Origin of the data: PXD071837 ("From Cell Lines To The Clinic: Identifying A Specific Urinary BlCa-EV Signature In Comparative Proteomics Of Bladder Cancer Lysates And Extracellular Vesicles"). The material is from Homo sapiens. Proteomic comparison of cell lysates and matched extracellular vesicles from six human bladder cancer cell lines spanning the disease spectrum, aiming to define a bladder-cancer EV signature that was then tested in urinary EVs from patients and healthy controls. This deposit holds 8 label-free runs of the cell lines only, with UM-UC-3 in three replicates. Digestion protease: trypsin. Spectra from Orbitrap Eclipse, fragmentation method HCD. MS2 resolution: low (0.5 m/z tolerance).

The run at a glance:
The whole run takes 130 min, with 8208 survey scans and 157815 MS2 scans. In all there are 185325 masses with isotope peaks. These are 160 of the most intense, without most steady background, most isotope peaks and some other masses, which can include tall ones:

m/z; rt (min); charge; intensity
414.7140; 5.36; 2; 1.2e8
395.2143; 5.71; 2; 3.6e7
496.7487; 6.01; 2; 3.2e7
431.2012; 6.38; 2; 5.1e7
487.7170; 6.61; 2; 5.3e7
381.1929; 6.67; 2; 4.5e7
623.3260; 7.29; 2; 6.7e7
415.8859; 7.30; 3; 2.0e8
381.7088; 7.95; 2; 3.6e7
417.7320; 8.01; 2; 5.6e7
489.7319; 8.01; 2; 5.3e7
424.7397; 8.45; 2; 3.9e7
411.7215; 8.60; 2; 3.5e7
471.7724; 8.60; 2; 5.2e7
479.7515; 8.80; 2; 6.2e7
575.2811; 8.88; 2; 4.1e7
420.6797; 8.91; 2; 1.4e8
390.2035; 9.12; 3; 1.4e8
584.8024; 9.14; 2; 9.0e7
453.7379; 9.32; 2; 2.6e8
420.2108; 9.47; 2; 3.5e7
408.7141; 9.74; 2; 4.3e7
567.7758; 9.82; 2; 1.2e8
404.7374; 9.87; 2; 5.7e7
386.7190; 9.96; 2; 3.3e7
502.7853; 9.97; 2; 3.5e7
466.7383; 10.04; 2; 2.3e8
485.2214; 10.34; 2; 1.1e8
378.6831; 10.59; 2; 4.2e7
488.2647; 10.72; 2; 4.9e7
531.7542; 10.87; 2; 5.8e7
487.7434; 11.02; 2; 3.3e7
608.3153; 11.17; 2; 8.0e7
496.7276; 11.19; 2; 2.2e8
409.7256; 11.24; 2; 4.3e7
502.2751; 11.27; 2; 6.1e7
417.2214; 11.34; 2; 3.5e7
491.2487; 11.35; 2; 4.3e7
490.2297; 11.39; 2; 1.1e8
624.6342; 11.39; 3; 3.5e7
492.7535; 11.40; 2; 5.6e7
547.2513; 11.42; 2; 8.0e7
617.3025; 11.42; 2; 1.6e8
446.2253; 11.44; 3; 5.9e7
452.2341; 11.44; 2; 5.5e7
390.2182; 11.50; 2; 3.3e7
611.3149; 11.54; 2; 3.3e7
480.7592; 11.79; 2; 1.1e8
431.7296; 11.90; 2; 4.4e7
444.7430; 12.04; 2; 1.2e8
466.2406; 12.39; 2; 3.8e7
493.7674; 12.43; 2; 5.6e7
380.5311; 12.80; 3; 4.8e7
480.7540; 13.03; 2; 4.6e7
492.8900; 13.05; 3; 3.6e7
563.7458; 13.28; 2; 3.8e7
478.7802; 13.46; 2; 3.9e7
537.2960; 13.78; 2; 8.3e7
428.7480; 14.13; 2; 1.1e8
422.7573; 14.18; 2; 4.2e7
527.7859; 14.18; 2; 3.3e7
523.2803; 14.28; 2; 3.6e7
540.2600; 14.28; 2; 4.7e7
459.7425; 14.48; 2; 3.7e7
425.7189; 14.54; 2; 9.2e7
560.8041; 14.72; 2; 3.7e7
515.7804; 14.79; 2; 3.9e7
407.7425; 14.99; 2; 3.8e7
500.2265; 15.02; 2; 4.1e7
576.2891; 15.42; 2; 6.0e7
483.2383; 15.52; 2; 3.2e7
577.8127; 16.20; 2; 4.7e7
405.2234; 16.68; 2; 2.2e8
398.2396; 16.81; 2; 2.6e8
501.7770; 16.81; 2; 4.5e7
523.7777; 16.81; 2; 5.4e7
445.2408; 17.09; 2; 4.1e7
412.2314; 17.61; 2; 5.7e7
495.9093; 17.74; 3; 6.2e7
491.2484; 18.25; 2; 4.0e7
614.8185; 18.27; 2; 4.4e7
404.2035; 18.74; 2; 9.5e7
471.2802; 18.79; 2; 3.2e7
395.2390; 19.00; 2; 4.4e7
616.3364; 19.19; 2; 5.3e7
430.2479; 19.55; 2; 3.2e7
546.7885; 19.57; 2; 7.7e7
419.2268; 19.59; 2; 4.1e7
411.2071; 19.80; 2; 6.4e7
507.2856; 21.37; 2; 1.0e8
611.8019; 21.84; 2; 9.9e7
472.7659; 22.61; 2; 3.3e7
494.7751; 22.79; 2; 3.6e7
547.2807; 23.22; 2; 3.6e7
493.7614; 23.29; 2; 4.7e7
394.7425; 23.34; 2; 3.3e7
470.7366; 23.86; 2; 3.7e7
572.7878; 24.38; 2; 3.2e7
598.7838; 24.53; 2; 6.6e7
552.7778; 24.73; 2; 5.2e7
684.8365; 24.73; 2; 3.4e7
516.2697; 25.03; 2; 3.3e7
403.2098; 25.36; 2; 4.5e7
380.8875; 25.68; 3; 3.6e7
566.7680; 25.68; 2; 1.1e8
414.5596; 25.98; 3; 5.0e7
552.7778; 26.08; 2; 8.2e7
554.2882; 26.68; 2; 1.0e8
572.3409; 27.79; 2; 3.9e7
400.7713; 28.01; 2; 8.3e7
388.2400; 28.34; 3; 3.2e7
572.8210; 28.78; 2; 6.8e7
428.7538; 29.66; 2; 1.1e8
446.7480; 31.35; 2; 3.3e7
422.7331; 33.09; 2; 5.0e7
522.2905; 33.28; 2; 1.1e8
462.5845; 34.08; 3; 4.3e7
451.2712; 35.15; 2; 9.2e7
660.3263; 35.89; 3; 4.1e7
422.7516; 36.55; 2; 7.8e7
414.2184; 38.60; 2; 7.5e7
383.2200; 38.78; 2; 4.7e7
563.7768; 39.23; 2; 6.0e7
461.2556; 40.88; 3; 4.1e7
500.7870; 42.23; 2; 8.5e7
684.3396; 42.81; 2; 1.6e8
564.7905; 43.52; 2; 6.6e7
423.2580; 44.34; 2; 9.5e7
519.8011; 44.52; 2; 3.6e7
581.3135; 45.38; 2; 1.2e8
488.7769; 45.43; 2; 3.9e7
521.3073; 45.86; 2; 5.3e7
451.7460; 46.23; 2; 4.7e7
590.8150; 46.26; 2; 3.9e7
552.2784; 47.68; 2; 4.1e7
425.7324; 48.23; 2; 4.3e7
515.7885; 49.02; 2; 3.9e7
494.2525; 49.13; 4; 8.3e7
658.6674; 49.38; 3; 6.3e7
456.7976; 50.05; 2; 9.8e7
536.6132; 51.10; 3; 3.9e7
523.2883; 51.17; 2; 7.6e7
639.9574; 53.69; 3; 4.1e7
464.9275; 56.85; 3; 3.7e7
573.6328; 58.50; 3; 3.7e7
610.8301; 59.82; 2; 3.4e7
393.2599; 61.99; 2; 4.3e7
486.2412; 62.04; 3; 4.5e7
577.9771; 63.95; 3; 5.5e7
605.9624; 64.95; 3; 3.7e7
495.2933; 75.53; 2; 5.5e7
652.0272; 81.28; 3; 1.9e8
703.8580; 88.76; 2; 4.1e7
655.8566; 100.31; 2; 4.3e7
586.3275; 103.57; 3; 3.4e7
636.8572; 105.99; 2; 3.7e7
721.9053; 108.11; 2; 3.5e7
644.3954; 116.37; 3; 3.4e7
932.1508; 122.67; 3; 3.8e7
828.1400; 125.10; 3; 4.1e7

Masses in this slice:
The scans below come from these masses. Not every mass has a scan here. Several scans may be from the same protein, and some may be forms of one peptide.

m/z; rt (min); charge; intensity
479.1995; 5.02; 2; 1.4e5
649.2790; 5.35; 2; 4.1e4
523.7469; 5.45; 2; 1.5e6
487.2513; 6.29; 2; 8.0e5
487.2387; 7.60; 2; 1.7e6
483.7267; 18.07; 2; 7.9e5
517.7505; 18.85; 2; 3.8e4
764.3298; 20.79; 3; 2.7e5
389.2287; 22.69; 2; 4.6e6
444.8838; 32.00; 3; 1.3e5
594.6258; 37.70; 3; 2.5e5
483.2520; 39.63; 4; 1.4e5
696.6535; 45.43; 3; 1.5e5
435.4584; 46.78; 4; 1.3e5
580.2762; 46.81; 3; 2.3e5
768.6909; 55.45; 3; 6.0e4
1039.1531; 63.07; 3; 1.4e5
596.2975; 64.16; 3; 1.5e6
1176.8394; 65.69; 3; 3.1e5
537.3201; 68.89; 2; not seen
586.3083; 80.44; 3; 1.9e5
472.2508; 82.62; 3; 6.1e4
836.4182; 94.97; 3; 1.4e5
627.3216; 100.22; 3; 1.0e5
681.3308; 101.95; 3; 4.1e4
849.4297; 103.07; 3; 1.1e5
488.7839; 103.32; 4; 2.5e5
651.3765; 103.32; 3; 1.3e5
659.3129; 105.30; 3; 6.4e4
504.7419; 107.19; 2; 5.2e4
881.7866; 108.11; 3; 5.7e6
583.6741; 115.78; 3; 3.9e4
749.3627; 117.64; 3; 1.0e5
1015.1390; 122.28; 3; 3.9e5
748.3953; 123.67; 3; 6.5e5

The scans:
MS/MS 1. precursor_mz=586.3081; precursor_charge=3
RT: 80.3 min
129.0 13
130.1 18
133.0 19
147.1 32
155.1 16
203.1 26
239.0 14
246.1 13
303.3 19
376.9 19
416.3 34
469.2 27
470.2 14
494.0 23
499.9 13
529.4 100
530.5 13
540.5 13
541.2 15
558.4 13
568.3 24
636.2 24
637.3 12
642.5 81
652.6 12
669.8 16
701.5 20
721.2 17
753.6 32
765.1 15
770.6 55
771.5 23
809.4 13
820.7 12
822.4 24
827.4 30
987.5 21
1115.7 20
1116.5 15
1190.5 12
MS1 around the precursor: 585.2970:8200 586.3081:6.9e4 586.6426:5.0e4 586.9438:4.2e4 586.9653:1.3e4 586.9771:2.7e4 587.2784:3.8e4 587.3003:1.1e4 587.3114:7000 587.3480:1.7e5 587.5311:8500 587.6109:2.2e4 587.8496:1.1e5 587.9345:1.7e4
Top candidate: VMTHVSN(+0.98)GC(+57.02)QLLLGVK
Confidence: 95%
Assignments: 529.4 is y5; 642.5 is y6; 770.6 is y7; 416.3 is y4; 147.1 is y1; 753.6 is y7-17; 827.4 is b8; 469.2 is b4; 203.1 is a2; 568.3 is b5; 771.5 is y7 M+1; 987.5 is y9 or b9; 303.3 is y3; 130.1 is y1-17; 530.5 is y5 M+1; 246.1 is y2; 809.4 is b8-18; 558.4 is b10^2+

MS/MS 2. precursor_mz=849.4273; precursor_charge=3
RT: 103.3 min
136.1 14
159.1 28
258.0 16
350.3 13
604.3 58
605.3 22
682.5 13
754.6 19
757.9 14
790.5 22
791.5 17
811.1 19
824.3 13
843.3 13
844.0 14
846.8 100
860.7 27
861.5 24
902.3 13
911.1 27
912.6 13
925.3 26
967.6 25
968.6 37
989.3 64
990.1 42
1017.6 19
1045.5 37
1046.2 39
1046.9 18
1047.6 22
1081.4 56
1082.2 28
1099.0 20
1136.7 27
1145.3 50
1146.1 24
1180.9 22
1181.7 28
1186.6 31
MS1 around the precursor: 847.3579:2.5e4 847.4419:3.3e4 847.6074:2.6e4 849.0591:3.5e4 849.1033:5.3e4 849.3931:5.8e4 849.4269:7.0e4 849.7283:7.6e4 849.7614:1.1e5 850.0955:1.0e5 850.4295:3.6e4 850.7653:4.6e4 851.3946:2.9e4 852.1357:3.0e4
Top candidate: WAQALQEVEESSRPYLQEVQR
Confidence: 99%
Assignments: 989.3 is y16^2+; 1081.4 is y18^2+; 1145.3 is y19^2+; 1045.5 is y17^2+; 1186.6 is b20^2+; 159.1 is W immonium; 860.7 is y14^2+; 925.3 is y15^2+; 1180.9 is y20^2+; 811.1 is y13^2+; 258.0 is b2; 757.9 is b13^2+; 136.1 is Y immonium

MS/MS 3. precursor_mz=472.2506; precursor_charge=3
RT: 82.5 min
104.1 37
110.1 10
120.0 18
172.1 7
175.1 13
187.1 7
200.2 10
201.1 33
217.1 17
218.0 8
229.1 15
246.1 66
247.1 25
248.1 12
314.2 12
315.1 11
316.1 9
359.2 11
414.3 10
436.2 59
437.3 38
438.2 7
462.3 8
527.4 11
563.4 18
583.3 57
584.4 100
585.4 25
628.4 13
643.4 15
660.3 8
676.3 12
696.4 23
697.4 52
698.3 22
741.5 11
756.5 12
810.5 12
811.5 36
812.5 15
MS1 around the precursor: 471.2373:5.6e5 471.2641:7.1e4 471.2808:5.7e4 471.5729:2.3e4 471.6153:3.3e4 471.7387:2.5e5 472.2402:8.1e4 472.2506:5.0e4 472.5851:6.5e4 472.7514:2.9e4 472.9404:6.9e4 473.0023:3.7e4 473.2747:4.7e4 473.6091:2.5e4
Top candidate: unassigned

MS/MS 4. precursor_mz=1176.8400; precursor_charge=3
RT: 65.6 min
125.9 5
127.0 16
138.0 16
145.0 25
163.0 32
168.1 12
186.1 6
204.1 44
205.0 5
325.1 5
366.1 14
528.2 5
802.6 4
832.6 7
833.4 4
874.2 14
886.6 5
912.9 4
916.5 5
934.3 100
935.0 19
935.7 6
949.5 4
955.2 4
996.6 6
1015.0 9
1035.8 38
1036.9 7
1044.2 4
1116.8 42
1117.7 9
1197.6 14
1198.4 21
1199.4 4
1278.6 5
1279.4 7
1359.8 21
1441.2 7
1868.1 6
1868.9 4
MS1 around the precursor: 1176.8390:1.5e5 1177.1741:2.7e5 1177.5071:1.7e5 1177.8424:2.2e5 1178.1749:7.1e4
Top candidate: VTM(+15.99)TEDTSTDTAYMELSSLRSEDTAVYYC(+57.02)AT as its M+1 isotope
Confidence: 25%
Alternative assignments: RGLC(+57.02)SRTAC(+57.02)GFDFC(+57.02)VLC(+57.02)LC(+57.02)AYHGSEEC(+57.02)SR (15%)
Assignments (top candidate): 1116.8 is b20-17^2+; 1198.4 is b11; 1279.4 is y11; 1199.4 is b11 M+1

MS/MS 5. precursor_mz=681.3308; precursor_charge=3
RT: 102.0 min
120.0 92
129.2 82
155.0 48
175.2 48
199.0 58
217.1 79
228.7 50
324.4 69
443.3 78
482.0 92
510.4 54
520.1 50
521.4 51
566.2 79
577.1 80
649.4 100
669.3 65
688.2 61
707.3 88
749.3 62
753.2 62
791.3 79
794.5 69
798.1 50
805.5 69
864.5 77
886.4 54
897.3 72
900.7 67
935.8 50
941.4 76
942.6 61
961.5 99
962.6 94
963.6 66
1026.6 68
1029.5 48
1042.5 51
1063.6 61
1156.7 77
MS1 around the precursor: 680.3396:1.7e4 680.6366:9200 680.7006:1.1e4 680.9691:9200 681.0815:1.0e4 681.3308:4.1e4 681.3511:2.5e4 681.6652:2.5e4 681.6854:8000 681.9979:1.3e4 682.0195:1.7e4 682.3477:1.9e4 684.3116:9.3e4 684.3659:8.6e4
Top candidate: DTLTNINNQSFNNFMLR
Confidence: 99%
Assignments: 120.0 is F immonium; 566.2 is y4; 217.1 is b2; 1156.7 is y9; 941.4 is y7; 794.5 is y6; 749.3 is y12^2+; 886.4 is b8; 175.2 is y1

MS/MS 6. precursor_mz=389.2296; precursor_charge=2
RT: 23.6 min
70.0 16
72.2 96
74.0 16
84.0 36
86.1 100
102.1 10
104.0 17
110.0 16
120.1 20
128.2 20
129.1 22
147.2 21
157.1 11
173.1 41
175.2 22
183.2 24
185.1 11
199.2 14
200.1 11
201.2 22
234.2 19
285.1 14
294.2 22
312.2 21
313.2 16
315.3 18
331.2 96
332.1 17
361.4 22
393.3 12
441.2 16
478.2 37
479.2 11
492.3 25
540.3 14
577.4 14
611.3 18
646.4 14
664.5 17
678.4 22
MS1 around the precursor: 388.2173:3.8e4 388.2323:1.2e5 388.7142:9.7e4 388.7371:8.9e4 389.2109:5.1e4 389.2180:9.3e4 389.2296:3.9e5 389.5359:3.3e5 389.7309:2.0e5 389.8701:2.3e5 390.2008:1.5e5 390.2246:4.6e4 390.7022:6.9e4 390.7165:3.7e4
Top candidate: VTVFPSK
Confidence: 98%
Assignments: 331.2 is y3; 173.1 is a2; 478.2 is y4; 183.2 is b2-18; 129.1 is y1-18; 201.2 is b2; 678.4 is y6; 147.2 is y1; 120.1 is F immonium; 234.2 is y2; 70.0 is P immonium; 577.4 is y5; 479.2 is y4 M+1

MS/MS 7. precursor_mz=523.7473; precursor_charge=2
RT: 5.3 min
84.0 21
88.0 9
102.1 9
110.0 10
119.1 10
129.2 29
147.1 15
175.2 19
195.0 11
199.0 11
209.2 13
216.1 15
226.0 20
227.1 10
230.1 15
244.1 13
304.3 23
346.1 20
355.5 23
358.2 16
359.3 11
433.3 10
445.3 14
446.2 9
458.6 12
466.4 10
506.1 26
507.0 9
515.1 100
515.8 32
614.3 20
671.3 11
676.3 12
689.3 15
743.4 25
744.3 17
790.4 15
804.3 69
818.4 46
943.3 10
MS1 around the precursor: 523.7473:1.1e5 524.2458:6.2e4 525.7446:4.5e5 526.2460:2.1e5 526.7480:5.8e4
Top candidate: SESEGRPER
Confidence: 65%
Alternative assignments: REQAEEER (10%)
Assignments (top candidate): 515.1 is parent-18^2+; 743.4 is y6 or b7; 304.3 is y2 or b3; 614.3 is y5; 175.2 is y1; 199.0 is b2-18; 433.3 is b4

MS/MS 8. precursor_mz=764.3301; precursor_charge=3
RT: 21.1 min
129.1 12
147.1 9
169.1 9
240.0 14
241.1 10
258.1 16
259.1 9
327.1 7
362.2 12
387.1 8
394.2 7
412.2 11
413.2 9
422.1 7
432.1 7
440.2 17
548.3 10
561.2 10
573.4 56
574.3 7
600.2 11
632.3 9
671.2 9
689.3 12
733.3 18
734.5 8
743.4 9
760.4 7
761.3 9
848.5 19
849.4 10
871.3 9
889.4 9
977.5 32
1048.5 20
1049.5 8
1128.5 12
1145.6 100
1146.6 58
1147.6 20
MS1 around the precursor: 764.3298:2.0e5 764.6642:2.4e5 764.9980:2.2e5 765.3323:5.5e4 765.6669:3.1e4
Top candidate: EQSIC(+57.02)AAEEQPAEDGQGETNK
Confidence: 99%
Assignments: 1145.6 is y11; 1146.6 is y11 M+1; 573.4 is y11^2+; 977.5 is y9; 1048.5 is y10; 848.5 is y8; 733.3 is y7; 440.2 is b4-18; 258.1 is b2; 240.0 is b2-18; 689.3 is b6; 362.2 is y3; 129.1 is y1-18; 1128.5 is b10-18 or y11-17; 600.2 is b5-18; 849.4 is y8 M+1; 548.3 is y5; 743.4 is b7-17; 671.2 is b6-18; 889.4 is b8; 147.1 is y1; 734.5 is y7 M+1; 1049.5 is y10 M+1; 760.4 is b7; 327.1 is b3-18

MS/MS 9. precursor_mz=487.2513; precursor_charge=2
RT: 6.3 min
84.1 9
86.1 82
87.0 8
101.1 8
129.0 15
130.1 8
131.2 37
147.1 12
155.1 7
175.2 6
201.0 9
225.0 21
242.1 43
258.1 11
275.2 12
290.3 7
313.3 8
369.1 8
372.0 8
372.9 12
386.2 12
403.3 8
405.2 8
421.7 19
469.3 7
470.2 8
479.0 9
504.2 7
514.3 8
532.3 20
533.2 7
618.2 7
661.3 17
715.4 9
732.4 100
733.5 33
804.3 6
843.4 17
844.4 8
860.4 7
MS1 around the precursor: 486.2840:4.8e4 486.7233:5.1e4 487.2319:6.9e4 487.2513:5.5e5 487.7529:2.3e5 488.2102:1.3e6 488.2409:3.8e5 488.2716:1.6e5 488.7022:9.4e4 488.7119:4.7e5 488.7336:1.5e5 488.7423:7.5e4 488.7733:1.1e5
Top candidate: LQAEEQQK
Confidence: 99%
Assignments: 732.4 is y6; 242.1 is b2; 733.5 is y6 M+1; 225.0 is b2-17; 532.3 is y4; 421.7 is y7-18^2+; 661.3 is y5; 843.4 is y7-17; 129.0 is y1-18; 147.1 is y1; 275.2 is y2; 386.2 is y3-17; 715.4 is y6-17; 403.3 is y3; 313.3 is b3; 844.4 is y7-17 M+1; 514.3 is y4-18; 533.2 is y4 M+1; 860.4 is y7

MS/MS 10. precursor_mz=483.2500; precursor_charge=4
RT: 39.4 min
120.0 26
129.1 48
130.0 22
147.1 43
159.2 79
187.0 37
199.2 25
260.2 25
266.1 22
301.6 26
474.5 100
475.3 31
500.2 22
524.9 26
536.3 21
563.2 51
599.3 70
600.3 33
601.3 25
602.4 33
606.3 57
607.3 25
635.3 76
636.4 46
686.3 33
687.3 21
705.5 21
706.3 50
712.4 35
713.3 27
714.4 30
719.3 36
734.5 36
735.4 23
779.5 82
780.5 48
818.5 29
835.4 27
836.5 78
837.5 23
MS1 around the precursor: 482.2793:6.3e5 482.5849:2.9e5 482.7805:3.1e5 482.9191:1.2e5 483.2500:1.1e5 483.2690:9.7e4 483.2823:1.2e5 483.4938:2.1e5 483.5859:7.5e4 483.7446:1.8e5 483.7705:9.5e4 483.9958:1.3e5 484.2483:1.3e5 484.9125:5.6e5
Top candidate: KTSDAESPPISESQTKPK
Confidence: 80%
Assignments: 159.2 is b3^2+; 606.3 is y11^2+; 563.2 is b16^3+; 129.1 is y1-18; 147.1 is y1; 719.3 is b7; 714.4 is y13^2+; 705.5 is y13-18^2+

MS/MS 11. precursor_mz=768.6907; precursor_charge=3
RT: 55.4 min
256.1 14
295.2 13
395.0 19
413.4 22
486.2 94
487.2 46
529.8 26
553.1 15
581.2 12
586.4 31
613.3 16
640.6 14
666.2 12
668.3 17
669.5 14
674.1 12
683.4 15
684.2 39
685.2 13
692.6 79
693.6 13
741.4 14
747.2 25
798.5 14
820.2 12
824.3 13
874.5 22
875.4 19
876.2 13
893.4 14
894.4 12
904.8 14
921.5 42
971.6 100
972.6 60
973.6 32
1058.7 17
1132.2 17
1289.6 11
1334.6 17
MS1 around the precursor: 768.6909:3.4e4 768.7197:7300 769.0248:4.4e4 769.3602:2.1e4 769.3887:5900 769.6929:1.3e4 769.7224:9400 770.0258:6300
Top candidate: SSSFGAEPSAPGGGGSPGAC(+57.02)PALGTK
Confidence: 90%
Assignments: 971.6 is y10; 486.2 is y10^2+; 692.6 is y16^2+; 972.6 is y10 M+1; 921.5 is b10; 586.4 is y6; 874.5 is y9; 1058.7 is y11; 683.4 is y16-18^2+; 666.2 is b7; 820.2 is y19^2+

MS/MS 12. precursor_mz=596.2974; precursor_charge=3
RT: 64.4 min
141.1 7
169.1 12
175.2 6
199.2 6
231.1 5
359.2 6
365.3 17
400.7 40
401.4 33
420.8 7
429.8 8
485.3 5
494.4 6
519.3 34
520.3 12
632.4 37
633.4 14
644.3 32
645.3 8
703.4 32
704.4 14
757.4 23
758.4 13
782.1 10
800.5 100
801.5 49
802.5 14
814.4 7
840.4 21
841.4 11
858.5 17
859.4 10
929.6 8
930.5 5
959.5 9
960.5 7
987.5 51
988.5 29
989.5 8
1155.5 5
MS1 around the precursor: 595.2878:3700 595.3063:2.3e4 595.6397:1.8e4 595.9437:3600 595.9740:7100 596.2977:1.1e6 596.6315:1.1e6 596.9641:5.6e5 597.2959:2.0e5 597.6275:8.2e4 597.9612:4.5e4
Top candidate: AGDREDITEPAIC(+57.02)ALR
Confidence: 99%
Assignments: 800.5 is y7; 987.5 is b9; 801.5 is y7 M+1; 400.7 is y7^2+; 632.4 is y5; 519.3 is y4; 703.4 is y6; 644.3 is b6; 988.5 is b9 M+1; 757.4 is b7; 840.4 is b8-18; 858.5 is b8 or y15^2+; 633.4 is y5 M+1; 704.4 is y6 M+1; 758.4 is b7 M+1; 520.3 is y4 M+1; 841.4 is b8-18 M+1; 959.5 is a9; 645.3 is b6 M+1; 929.6 is y8; 429.8 is b8^2+; 420.8 is b8-18^2+; 359.2 is y3; 494.4 is b9^2+; 175.2 is y1; 1155.5 is b11; 485.3 is b9-18^2+; 930.5 is y8 M+1

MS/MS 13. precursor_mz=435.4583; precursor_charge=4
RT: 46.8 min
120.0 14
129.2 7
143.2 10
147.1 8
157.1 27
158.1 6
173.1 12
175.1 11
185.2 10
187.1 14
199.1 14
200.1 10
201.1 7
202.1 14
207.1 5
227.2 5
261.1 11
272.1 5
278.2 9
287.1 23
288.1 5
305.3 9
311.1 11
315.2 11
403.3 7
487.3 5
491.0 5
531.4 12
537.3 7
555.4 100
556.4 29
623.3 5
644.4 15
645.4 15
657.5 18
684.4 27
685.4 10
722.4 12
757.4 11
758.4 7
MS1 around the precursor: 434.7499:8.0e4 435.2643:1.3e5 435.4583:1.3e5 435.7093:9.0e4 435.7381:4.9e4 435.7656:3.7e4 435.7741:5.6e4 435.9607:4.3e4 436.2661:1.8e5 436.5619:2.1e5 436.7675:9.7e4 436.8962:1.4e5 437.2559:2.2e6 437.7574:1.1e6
Top candidate: SLNITDNC(+57.02)VIHC(+57.02)HR
Confidence: 99%
Assignments: 287.1 is a3; 644.4 is b6; 173.1 is a2; 722.4 is y5; 175.1 is y1; 315.2 is b3; 305.3 is y4^2+

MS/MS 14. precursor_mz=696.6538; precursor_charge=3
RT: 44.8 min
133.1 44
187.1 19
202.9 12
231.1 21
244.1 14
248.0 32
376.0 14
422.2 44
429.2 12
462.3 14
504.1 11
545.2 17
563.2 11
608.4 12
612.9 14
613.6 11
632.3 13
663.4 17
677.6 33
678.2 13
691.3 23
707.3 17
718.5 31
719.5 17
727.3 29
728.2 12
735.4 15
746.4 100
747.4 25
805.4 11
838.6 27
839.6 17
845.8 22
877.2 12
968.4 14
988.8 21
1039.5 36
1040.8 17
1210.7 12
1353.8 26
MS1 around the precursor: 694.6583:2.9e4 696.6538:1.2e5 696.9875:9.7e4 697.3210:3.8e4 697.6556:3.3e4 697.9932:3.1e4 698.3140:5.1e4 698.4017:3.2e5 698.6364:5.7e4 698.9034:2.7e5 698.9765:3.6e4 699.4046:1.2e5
Top candidate: RPQYSNPPVQGEVMEGADN
Confidence: 99%
Assignments: 746.4 is b6; 422.2 is b7^2+; 133.1 is y1; 1039.5 is b9; 677.6 is b12^2+; 248.0 is y2; 727.3 is b13^2+; 1353.8 is b12; 747.4 is b6 M+1; 231.1 is y2-17; 545.2 is b4; 735.4 is y7; 612.9 is b11^2+; 376.0 is y4; 632.3 is b5

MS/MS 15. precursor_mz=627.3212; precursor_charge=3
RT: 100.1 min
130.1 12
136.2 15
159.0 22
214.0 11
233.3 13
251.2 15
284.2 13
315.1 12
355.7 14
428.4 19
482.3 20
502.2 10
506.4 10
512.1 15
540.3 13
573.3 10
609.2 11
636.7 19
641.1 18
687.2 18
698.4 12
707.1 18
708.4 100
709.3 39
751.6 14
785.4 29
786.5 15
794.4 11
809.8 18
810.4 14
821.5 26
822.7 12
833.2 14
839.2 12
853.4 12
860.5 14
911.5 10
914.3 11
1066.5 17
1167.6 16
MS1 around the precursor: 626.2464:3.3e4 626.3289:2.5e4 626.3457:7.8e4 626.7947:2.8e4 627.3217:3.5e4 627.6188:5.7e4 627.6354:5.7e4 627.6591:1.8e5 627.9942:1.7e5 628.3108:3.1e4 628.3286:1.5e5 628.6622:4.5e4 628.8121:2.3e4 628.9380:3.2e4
Top candidate: WNEALVTNMLPEHVAR
Confidence: 90%
Assignments: 708.4 is y6; 709.3 is y6 M+1; 821.5 is y7; 159.0 is W immonium; 482.3 is y4; 1066.5 is y9; 1167.6 is y10; 251.2 is b4^2+; 284.2 is b2-17; 853.4 is b15^2+; 822.7 is y7 M+1; 911.5 is b8-17

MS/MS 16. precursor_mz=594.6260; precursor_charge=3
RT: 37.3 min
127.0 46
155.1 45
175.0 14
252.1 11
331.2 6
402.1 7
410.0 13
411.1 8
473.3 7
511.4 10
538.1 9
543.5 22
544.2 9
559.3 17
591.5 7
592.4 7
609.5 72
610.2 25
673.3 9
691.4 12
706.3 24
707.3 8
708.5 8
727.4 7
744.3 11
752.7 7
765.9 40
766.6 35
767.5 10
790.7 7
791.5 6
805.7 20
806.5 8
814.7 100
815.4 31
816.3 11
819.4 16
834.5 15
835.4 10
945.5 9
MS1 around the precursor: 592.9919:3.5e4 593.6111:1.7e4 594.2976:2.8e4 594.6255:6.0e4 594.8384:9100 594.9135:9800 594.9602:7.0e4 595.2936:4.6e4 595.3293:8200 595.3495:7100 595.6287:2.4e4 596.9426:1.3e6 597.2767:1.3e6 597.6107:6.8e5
Top candidate: RTSMGGTQQ(+0.98)QFVEGVR
Confidence: 65%
Alternative assignments: RTSMGGTQQQ(+0.98)FVEGVR (20%)
Assignments (top candidate): 706.3 is y6; 559.3 is y5; 819.4 is b8; 834.5 is y7; 175.0 is y1; 410.0 is b8^2+; 691.4 is b7; 835.4 is y7 M+1; 673.3 is b7-18; 945.5 is y8-18; 707.3 is y6 M+1; 473.3 is y8-18^2+; 331.2 is y3

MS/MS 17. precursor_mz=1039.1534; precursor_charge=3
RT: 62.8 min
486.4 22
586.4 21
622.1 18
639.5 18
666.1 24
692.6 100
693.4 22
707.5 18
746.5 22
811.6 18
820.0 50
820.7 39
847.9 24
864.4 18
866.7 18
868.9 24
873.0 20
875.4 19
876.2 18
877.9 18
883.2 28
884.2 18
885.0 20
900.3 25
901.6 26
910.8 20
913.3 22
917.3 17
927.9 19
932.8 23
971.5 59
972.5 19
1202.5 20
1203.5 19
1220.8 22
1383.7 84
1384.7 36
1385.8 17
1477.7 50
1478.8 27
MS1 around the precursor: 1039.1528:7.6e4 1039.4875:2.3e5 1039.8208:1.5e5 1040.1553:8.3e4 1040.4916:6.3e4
Against scan 11, this peptide measures about 811.39 Da heavier. Recurring here: scan 11's y6, y10, y10^2+, y16^2+ and y19^2+. Moved by the same mass: that scan's b7 to 1477.7 (b15 here).
Top candidate: ATQSHSISSSSFGAEPSAPGGGGSPGAC(+57.02)PALGTK
Confidence: 90%
Assignments: 692.6 is y16^2+; 1383.7 is y16; 971.5 is y10; 1477.7 is b15; 820.0 is y19^2+; 1384.7 is y16 M+1; 1478.8 is b15 M+1; 746.5 is y7; 486.4 is y10^2+; 586.4 is y6; 1202.5 is b12-18; 1203.5 is b12-18 M+1; 707.5 is b7-18; 639.5 is b13^2+

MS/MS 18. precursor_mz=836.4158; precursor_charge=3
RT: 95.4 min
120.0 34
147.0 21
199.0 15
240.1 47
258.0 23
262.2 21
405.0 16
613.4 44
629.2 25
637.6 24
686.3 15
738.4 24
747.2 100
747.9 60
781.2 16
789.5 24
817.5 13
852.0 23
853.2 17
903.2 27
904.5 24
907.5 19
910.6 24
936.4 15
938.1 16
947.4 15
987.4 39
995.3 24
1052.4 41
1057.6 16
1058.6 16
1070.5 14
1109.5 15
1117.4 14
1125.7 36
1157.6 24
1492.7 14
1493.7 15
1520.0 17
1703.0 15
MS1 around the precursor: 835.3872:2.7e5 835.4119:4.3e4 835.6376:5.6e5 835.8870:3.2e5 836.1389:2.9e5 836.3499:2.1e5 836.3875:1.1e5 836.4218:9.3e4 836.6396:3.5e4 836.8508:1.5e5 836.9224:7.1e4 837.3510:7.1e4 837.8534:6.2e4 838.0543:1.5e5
Top candidate: EQFNNATPIPTHSC(+57.02)PLSPDLIR
Confidence: 99%
Assignments: 747.2 is y13^2+; 240.1 is b2-18; 613.4 is y5; 1052.4 is y19^2+; 987.4 is b18-18^2+ or a9; 1125.7 is y20^2+; 120.0 is F immonium; 995.3 is y18^2+; 904.5 is b16^2+; 910.6 is y8; 1157.6 is y10; 852.0 is y15^2+; 258.0 is b2; 938.1 is y17^2+; 405.0 is b3; 1493.7 is y13 M+1; 686.3 is b6-18; 1703.0 is y15; 1070.5 is y9; 1492.7 is y13

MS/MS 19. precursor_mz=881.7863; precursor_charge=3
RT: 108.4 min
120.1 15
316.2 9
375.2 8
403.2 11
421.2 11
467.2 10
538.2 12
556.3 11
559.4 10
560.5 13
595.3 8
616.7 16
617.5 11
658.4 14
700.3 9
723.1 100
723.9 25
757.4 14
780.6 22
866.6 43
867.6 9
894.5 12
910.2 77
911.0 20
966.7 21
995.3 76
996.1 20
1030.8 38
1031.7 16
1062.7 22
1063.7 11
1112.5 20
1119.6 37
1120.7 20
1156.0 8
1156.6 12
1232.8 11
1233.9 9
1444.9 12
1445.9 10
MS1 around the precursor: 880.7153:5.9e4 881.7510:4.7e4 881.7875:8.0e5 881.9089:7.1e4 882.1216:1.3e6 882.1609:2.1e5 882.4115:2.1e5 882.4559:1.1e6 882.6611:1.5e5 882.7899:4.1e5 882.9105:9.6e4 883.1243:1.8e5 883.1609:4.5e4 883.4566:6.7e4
Top candidate: VSFSYAGLSGDDPDLGPAHVVTVIAR
Confidence: 99%
Assignments: 723.1 is y14^2+; 910.2 is y18^2+; 995.3 is y20^2+; 866.6 is y17^2+; 1030.8 is y21^2+; 1119.6 is y11; 1062.7 is y10; 780.6 is y15^2+; 966.7 is y19^2+; 1120.7 is y11 M+1; 1112.5 is y22^2+; 120.1 is F immonium; 658.4 is y6; 757.4 is y7; 560.5 is y11^2+; 1444.9 is y14; 894.5 is y8; 421.2 is b4; 556.3 is a5; 1063.7 is y10 M+1; 403.2 is b4-18; 1232.8 is y12; 559.4 is y5; 1445.9 is y14 M+1; 1233.9 is y12 M+1; 316.2 is b3-18; 1156.0 is y23^2+

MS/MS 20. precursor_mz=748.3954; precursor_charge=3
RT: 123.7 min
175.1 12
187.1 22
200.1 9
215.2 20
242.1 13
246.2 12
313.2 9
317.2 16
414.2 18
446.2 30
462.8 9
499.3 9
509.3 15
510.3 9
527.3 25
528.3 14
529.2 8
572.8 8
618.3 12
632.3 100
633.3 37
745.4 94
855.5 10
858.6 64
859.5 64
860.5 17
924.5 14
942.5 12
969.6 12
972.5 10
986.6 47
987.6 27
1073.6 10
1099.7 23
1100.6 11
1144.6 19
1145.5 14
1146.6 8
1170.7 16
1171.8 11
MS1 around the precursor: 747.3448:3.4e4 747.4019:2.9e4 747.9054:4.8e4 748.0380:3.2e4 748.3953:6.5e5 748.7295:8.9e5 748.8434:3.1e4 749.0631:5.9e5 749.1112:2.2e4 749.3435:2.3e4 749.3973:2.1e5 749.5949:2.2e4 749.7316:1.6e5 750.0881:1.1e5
Top candidate: TLAQLPC(+57.02)ASMALQILWEAAR
Confidence: 99%
Assignments: 632.3 is y5; 745.4 is y6; 858.6 is y7; 986.6 is y8; 633.3 is y5 M+1; 446.2 is y4; 987.6 is y8 M+1; 527.3 is b5; 1099.7 is y9; 187.1 is a2; 215.2 is b2; 1144.6 is b11; 414.2 is b4; 1170.7 is y10; 317.2 is y3; 509.3 is b5-18; 1145.5 is b11 M+1; 924.5 is b9-18; 246.2 is y2; 175.1 is y1; 942.5 is b9; 969.6 is y8-17; 1171.8 is y10 M+1; 1100.6 is y9 M+1; 1073.6 is b10; 855.5 is b8; 572.8 is b11^2+

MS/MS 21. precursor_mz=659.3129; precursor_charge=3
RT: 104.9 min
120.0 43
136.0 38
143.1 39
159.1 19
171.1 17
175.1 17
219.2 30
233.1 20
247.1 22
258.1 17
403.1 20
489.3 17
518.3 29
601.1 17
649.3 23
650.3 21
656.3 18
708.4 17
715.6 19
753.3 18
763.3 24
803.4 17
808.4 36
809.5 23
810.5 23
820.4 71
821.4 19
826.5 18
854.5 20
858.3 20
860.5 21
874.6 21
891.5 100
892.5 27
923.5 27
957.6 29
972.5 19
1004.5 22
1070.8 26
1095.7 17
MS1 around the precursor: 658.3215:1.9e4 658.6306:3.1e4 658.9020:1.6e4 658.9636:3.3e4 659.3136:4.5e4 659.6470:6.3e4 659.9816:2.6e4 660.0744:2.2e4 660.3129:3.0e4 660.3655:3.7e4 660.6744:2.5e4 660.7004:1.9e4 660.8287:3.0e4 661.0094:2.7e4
Top candidate: GISPYFGYSIAGNMDLDR
Confidence: 99%
Assignments: 891.5 is y8; 820.4 is y7; 120.0 is F immonium; 143.1 is a2; 136.0 is Y immonium; 518.3 is y4 or b5; 892.5 is y8 M+1; 763.3 is y6; 649.3 is y5; 1004.5 is y9; 403.1 is y3; 972.5 is b9; 821.4 is y7 M+1; 656.3 is y12^2+; 803.4 is y7-17; 175.1 is y1; 171.1 is b2; 258.1 is b3

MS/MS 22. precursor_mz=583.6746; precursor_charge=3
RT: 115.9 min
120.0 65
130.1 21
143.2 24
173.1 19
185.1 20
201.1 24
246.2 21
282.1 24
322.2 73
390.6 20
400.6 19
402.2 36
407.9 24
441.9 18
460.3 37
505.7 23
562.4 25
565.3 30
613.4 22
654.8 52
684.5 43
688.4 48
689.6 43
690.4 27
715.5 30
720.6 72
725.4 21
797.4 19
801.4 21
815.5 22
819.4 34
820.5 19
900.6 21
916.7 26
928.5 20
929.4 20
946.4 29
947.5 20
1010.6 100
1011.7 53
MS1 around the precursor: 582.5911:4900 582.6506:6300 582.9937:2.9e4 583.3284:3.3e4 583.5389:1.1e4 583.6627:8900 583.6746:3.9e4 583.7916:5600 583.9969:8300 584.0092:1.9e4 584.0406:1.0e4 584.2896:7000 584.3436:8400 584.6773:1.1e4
Top candidate: LSVAAPSIPLHILDFR
Confidence: 99%
Assignments: 1010.6 is y8; 322.2 is y2; 120.0 is F immonium; 1011.7 is y8 M+1; 654.8 is y11^2+; 460.3 is y12^3+; 562.4 is y9^2+; 282.1 is b3-18; 201.1 is b2; 505.7 is y8^2+; 725.4 is y13^2+; 173.1 is a2

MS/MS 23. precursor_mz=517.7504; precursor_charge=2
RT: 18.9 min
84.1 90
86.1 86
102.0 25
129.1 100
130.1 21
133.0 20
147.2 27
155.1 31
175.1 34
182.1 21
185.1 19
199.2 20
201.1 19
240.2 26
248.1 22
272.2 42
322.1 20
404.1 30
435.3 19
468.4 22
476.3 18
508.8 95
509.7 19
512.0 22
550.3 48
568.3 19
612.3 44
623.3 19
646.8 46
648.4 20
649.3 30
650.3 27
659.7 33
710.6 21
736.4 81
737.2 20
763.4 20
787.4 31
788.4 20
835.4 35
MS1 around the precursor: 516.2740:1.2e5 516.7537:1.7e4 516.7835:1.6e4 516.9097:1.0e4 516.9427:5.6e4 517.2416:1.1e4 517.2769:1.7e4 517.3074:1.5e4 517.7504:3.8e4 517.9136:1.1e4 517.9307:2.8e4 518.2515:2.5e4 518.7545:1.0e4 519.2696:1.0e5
Top candidate: QAVSVDEMR
Confidence: 99%
Assignments: 508.8 is parent-18^2+; 736.4 is y6; 550.3 is y4; 835.4 is y7; 175.1 is y1; 649.3 is y5; 182.1 is b2-18; 737.2 is y6 M+1; 435.3 is y3

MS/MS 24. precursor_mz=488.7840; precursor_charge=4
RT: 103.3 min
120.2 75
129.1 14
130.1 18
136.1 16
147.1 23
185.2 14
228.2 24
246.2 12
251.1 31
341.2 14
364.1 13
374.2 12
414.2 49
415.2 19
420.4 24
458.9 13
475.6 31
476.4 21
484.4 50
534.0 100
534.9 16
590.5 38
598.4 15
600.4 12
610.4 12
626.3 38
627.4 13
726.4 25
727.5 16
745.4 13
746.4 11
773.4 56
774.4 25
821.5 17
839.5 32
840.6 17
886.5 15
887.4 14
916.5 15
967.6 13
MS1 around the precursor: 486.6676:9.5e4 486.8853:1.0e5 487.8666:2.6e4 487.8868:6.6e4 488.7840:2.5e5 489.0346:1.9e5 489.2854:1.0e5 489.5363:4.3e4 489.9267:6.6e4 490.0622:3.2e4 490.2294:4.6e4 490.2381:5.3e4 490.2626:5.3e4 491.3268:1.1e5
Top candidate: IHYPDFLVQIQRPVVK
Confidence: 99%
Assignments: 534.0 is y9^2+; 120.2 is F immonium; 773.4 is b6; 414.2 is b3; 590.5 is y10^2+; 626.3 is b5; 839.5 is y7; 251.1 is b2; 726.4 is y6; 774.4 is b6 M+1; 420.4 is y7^2+; 228.2 is y2-18; 147.1 is y1; 415.2 is b3 M+1; 130.1 is y1-17; 840.6 is y7 M+1; 821.5 is y7-18; 136.1 is Y immonium; 886.5 is b7; 598.4 is y5; 129.1 is y1-18; 967.6 is y8; 745.4 is a6; 627.4 is b5 M+1; 246.2 is y2

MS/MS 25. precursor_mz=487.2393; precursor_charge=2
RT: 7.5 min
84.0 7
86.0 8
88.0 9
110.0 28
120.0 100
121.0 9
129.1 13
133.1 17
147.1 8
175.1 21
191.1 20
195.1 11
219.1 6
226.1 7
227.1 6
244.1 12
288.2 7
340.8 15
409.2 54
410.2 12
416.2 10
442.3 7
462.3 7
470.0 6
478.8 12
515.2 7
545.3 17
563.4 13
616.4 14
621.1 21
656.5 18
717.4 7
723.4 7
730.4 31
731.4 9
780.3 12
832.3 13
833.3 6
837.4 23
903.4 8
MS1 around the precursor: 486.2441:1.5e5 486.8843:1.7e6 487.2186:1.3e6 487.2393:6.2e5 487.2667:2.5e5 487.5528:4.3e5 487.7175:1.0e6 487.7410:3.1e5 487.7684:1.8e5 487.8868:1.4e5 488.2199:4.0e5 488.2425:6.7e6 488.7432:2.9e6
Top candidate: DQNAEQIR
Confidence: 98%
Assignments: 730.4 is y6; 175.1 is y1; 545.3 is y4; 616.4 is y5; 244.1 is b2; 416.2 is y3; 731.4 is y6 M+1; 88.0 is a1; 86.0 is L/I immonium; 226.1 is b2-18; 288.2 is y2

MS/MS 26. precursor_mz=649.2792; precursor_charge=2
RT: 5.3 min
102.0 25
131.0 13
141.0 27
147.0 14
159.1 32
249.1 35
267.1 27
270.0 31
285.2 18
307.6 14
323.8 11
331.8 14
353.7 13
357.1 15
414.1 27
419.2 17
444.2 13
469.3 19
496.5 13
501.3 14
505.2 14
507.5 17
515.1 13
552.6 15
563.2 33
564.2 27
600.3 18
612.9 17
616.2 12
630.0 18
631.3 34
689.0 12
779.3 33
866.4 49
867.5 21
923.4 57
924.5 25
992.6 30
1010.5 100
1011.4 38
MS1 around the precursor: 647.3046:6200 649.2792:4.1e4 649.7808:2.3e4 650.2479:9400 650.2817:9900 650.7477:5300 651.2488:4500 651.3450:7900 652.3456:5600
Top candidate: GTESGSESGSSNAK
Confidence: 99%
Assignments: 1010.5 is y11; 923.4 is y10; 866.4 is y9; 1011.4 is y11 M+1; 779.3 is y8; 563.2 is y6; 159.1 is b2; 270.0 is b3-18; 141.0 is b2-18; 414.1 is b5-18; 924.5 is y10 M+1; 867.5 is y9 M+1; 419.2 is y4; 357.1 is b4-18; 147.0 is y1; 501.3 is b6-18; 131.0 is a2

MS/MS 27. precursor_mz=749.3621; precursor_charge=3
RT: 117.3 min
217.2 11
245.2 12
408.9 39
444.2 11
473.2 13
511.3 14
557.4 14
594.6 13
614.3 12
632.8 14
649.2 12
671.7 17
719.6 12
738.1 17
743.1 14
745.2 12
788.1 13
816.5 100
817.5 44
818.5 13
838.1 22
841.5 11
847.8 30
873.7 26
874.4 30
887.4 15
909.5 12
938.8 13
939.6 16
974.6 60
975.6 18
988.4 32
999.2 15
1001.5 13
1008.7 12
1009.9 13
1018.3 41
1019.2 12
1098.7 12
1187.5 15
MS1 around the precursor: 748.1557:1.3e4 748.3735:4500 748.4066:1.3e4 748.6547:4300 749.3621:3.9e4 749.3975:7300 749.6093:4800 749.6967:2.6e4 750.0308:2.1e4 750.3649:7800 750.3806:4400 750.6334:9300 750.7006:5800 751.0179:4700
Top candidate: NPSAMAVESFMATAPFVQIGR with a sodium ion in place of a proton (+21.982 Da); the site is not settled
Confidence: 90%
Assignments: 816.5 is y7; 974.6 is y18^2+; 817.5 is y7 M+1; 1018.3 is y19^2+; 408.9 is y7^2+; 988.4 is y9; 873.7 is y16^2+; 838.1 is y15^2+ or b16^2+; 1187.5 is b11; 887.4 is y8; 999.2 is b19-18^2+; 594.6 is b11^2+; 938.8 is y17^2+; 473.2 is y4; 909.5 is b9; 719.6 is y6; 444.2 is y8^2+

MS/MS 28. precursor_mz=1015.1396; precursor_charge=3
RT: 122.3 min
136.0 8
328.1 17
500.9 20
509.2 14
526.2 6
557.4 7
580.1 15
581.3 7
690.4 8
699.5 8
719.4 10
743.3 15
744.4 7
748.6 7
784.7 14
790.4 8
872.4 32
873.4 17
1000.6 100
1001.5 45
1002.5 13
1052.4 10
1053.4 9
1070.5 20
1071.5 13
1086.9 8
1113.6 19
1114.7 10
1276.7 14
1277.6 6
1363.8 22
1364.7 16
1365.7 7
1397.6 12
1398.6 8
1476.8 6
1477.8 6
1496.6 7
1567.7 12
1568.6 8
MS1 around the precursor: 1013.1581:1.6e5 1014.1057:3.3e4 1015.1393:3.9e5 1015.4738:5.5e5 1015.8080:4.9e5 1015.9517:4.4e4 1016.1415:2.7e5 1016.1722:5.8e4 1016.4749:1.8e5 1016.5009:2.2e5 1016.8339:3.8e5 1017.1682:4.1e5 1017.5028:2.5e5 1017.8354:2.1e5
Top candidate: C(+39.99)VEHAYEPTPDDVAISYLPLAHMFER
Confidence: 70%
Assignments: 1000.6 is y8; 1001.5 is y8 M+1; 872.4 is b7; 1363.8 is y11; 1070.5 is b9; 500.9 is y8^2+; 1113.6 is y9; 873.4 is b7 M+1; 1364.7 is y11 M+1; 580.1 is b5; 743.3 is b6; 784.7 is b14^2+; 509.2 is b4; 1276.7 is y10; 1071.5 is b9 M+1; 1397.6 is b12; 1567.7 is b14; 1114.7 is y9 M+1; 719.4 is y5; 1052.4 is b9-18; 136.0 is Y immonium; 690.4 is b12-18^2+; 1086.9 is y19^2+; 790.4 is y6; 1568.6 is b14 M+1; 699.5 is b12^2+; 1398.6 is b12 M+1; 557.4 is y9^2+; 744.4 is b6 M+1; 581.3 is b5 M+1; 1496.6 is b13; 1277.6 is y10 M+1; 1476.8 is y12; 1477.8 is y12 M+1

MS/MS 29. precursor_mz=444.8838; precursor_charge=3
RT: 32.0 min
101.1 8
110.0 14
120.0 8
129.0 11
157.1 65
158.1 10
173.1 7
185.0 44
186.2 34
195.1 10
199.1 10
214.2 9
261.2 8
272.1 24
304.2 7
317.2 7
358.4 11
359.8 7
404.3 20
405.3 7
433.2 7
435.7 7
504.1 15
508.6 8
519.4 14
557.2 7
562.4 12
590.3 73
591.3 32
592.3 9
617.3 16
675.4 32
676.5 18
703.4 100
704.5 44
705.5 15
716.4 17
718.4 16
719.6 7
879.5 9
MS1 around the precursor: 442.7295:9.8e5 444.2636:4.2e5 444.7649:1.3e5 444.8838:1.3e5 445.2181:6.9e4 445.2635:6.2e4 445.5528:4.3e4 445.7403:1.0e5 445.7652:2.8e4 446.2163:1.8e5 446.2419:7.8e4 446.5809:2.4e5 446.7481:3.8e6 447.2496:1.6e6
Top candidate: GAMGHYVLAERE
Confidence: 90%
Assignments: 716.4 is y6 or b7; 617.3 is y5 or b6; 504.1 is y4; 110.0 is H immonium; 129.0 is b2; 879.5 is y7; 508.6 is y8^2+; 101.1 is a2; 317.2 is b4; 433.2 is y3; 304.2 is y2

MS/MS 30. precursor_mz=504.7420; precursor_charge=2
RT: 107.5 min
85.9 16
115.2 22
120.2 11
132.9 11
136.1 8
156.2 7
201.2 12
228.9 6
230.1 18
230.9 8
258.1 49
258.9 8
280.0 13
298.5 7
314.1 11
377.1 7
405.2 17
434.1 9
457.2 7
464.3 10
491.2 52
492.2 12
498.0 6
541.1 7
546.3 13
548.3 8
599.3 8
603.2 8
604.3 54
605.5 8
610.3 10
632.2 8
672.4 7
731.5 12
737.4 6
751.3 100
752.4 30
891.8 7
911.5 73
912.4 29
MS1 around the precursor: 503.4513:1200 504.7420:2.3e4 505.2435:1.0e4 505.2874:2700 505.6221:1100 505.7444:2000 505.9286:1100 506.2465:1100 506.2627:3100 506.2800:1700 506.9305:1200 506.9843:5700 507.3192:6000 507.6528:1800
Top candidate: PC(+57.02)FLGGMAR
Confidence: 99%
Assignments: 751.3 is y7; 911.5 is y8; 604.3 is y6; 491.2 is y5; 258.1 is b2; 752.4 is y7 M+1; 912.4 is y8 M+1; 230.1 is a2; 405.2 is b3; 85.9 is L/I immonium; 492.2 is y5 M+1; 120.2 is F immonium; 434.1 is y4; 632.2 is b6

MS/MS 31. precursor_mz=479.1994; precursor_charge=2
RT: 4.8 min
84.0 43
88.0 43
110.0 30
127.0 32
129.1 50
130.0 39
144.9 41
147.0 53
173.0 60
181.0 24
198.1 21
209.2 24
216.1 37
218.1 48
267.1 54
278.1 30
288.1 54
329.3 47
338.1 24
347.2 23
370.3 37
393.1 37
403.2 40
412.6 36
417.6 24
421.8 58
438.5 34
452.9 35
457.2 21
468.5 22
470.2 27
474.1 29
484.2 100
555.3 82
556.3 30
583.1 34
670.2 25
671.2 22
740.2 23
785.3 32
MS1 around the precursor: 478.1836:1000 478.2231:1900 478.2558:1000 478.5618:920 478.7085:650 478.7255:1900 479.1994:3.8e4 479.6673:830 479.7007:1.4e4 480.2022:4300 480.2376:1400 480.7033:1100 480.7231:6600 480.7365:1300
Top candidate: DGDDAHEAK
Confidence: 99%
Assignments: 484.2 is y4; 555.3 is y5; 173.0 is b2; 421.8 is y8^2+; 288.1 is b3; 147.0 is y1; 129.1 is y1-18; 218.1 is y2; 88.0 is a1; 144.9 is a2; 403.2 is b4; 393.1 is y7^2+; 785.3 is y7; 556.3 is y5 M+1; 278.1 is y5^2+; 110.0 is H immonium; 474.1 is b5; 470.2 is parent-18^2+; 670.2 is y6; 740.2 is b7; 347.2 is y3

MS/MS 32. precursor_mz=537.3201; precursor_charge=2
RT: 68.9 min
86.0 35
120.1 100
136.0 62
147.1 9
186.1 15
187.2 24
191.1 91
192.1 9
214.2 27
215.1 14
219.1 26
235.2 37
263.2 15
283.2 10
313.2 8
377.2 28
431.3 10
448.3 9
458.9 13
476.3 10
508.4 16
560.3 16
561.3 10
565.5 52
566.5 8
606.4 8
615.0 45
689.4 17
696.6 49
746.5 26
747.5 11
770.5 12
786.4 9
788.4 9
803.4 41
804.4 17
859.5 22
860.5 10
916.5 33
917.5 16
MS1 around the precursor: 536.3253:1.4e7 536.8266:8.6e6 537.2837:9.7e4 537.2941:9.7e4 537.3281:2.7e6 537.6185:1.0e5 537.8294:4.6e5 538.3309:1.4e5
Top candidate: LTLGGRVKET
Confidence: 99%
Assignments: 120.1 is y1; 377.2 is y3; 746.5 is y7; 187.2 is a2; 859.5 is y8; 689.4 is y6; 215.1 is b2; 747.5 is y7 M+1; 860.5 is y8 M+1; 476.3 is y4

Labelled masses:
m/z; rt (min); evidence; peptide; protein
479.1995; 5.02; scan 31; DGDDAHEAK; ITGA6
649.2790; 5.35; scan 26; GTESGSESGSSNAK; MRPS28
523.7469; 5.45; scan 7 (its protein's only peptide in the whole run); SESEGRPER (uncertain); TIAM1, if the peptide is right (rests on one peptide)
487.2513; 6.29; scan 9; LQAEEQQK; VANGL1
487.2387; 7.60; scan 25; DQNAEQIR; SEC63
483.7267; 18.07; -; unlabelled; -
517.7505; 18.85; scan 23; QAVSVDEMR; KIF3A
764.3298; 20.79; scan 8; EQSIC(+57.02)AAEEQPAEDGQGETNK; SEC63
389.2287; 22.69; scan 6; VTVFPSK; ITGA6
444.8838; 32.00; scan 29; GAMGHYVLAERE; HFE
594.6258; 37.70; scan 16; RTSMGGTQQ(+0.98)QFVEGVR (site uncertain); CTNNB1
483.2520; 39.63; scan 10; KTSDAESPPISESQTKPK (uncertain); ADGB, if the peptide is right
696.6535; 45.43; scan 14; RPQYSNPPVQGEVMEGADN; YBX1
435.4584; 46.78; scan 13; SLNITDNC(+57.02)VIHC(+57.02)HR; TMUB2
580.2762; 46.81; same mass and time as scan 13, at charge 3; SLNITDNC(+57.02)VIHC(+57.02)HR; TMUB2
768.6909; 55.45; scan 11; SSSFGAEPSAPGGGGSPGAC(+57.02)PALGTK; RTN3
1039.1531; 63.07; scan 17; ATQSHSISSSSFGAEPSAPGGGGSPGAC(+57.02)PALGTK; RTN3
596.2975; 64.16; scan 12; AGDREDITEPAIC(+57.02)ALR; CTNNB1
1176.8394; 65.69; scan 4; VTM(+15.99)TEDTSTDTAYMELSSLRSEDTAVYYC(+57.02)AT as its M+1 isotope (only a guess); -
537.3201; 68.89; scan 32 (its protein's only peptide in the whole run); LTLGGRVKET; FTHL17 (rests on one peptide)
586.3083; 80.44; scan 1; VMTHVSN(+0.98)GC(+57.02)QLLLGVK; JUNB
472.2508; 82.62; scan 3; unlabelled; -
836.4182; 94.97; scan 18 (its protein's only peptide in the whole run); EQFNNATPIPTHSC(+57.02)PLSPDLIR; TMEM39A (rests on one peptide)
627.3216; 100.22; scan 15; WNEALVTNMLPEHVAR; ADCY3
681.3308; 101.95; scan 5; DTLTNINNQSFNNFMLR; ADCY3
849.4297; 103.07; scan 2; WAQALQEVEESSRPYLQEVQR; PROM2
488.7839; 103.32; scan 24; IHYPDFLVQIQRPVVK; PROM2
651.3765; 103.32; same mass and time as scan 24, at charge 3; IHYPDFLVQIQRPVVK; PROM2
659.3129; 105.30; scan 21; GISPYFGYSIAGNMDLDR; ITGA6
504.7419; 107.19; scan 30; PC(+57.02)FLGGMAR; ILVBL
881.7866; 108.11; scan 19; VSFSYAGLSGDDPDLGPAHVVTVIAR; TMEM43
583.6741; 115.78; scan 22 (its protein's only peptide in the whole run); LSVAAPSIPLHILDFR; ADGRF4 (rests on one peptide)
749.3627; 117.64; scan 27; NPSAMAVESFMATAPFVQIGR and a sodium ion in place of a proton (+21.982 Da), position not fixed by the fragments; TMEM43
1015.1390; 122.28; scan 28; C(+39.99)VEHAYEPTPDDVAISYLPLAHMFER (uncertain); ACSL5, if the peptide is right
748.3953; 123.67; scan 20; TLAQLPC(+57.02)ASMALQILWEAAR; PTGES

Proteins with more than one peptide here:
- Scans 2 and 24: 2 peptides of Prominin-2 (PROM2, Q8N271). These scans cover residues 400-420 and 617-632 of its 834 residues.
- Scans 5 and 15: 2 peptides of Adenylate cyclase type 3 (ADCY3, O60266). These scans cover residues 887-902 and 1025-1041 of its 1144 residues.
- Scans 6, 21 and 31: 3 peptides of Integrin alpha-6 (ITGA6, P23229). These scans cover residues 466-483, 730-738 and 1038-1044 of its 1130 residues.
- Scans 8 and 25: 2 peptides of Translocation protein SEC63 homolog (SEC63, Q9UGP8). These scans cover residues 38-45 and 486-506 of its 760 residues.
- Scans 11 and 17: 2 peptides of Reticulon-3 (RTN3, O95197). These scans cover residues 7-40 of its 1032 residues.
- Scans 12 and 16: 2 peptides of Catenin beta-1 (CTNNB1, P35222). These scans cover residues 454-469 and 550-565 of its 781 residues.
- Scans 19 and 27: 2 peptides of Transmembrane protein 43 (TMEM43, Q9BTV4). These scans cover residues 169-189 and 241-266 of its 400 residues.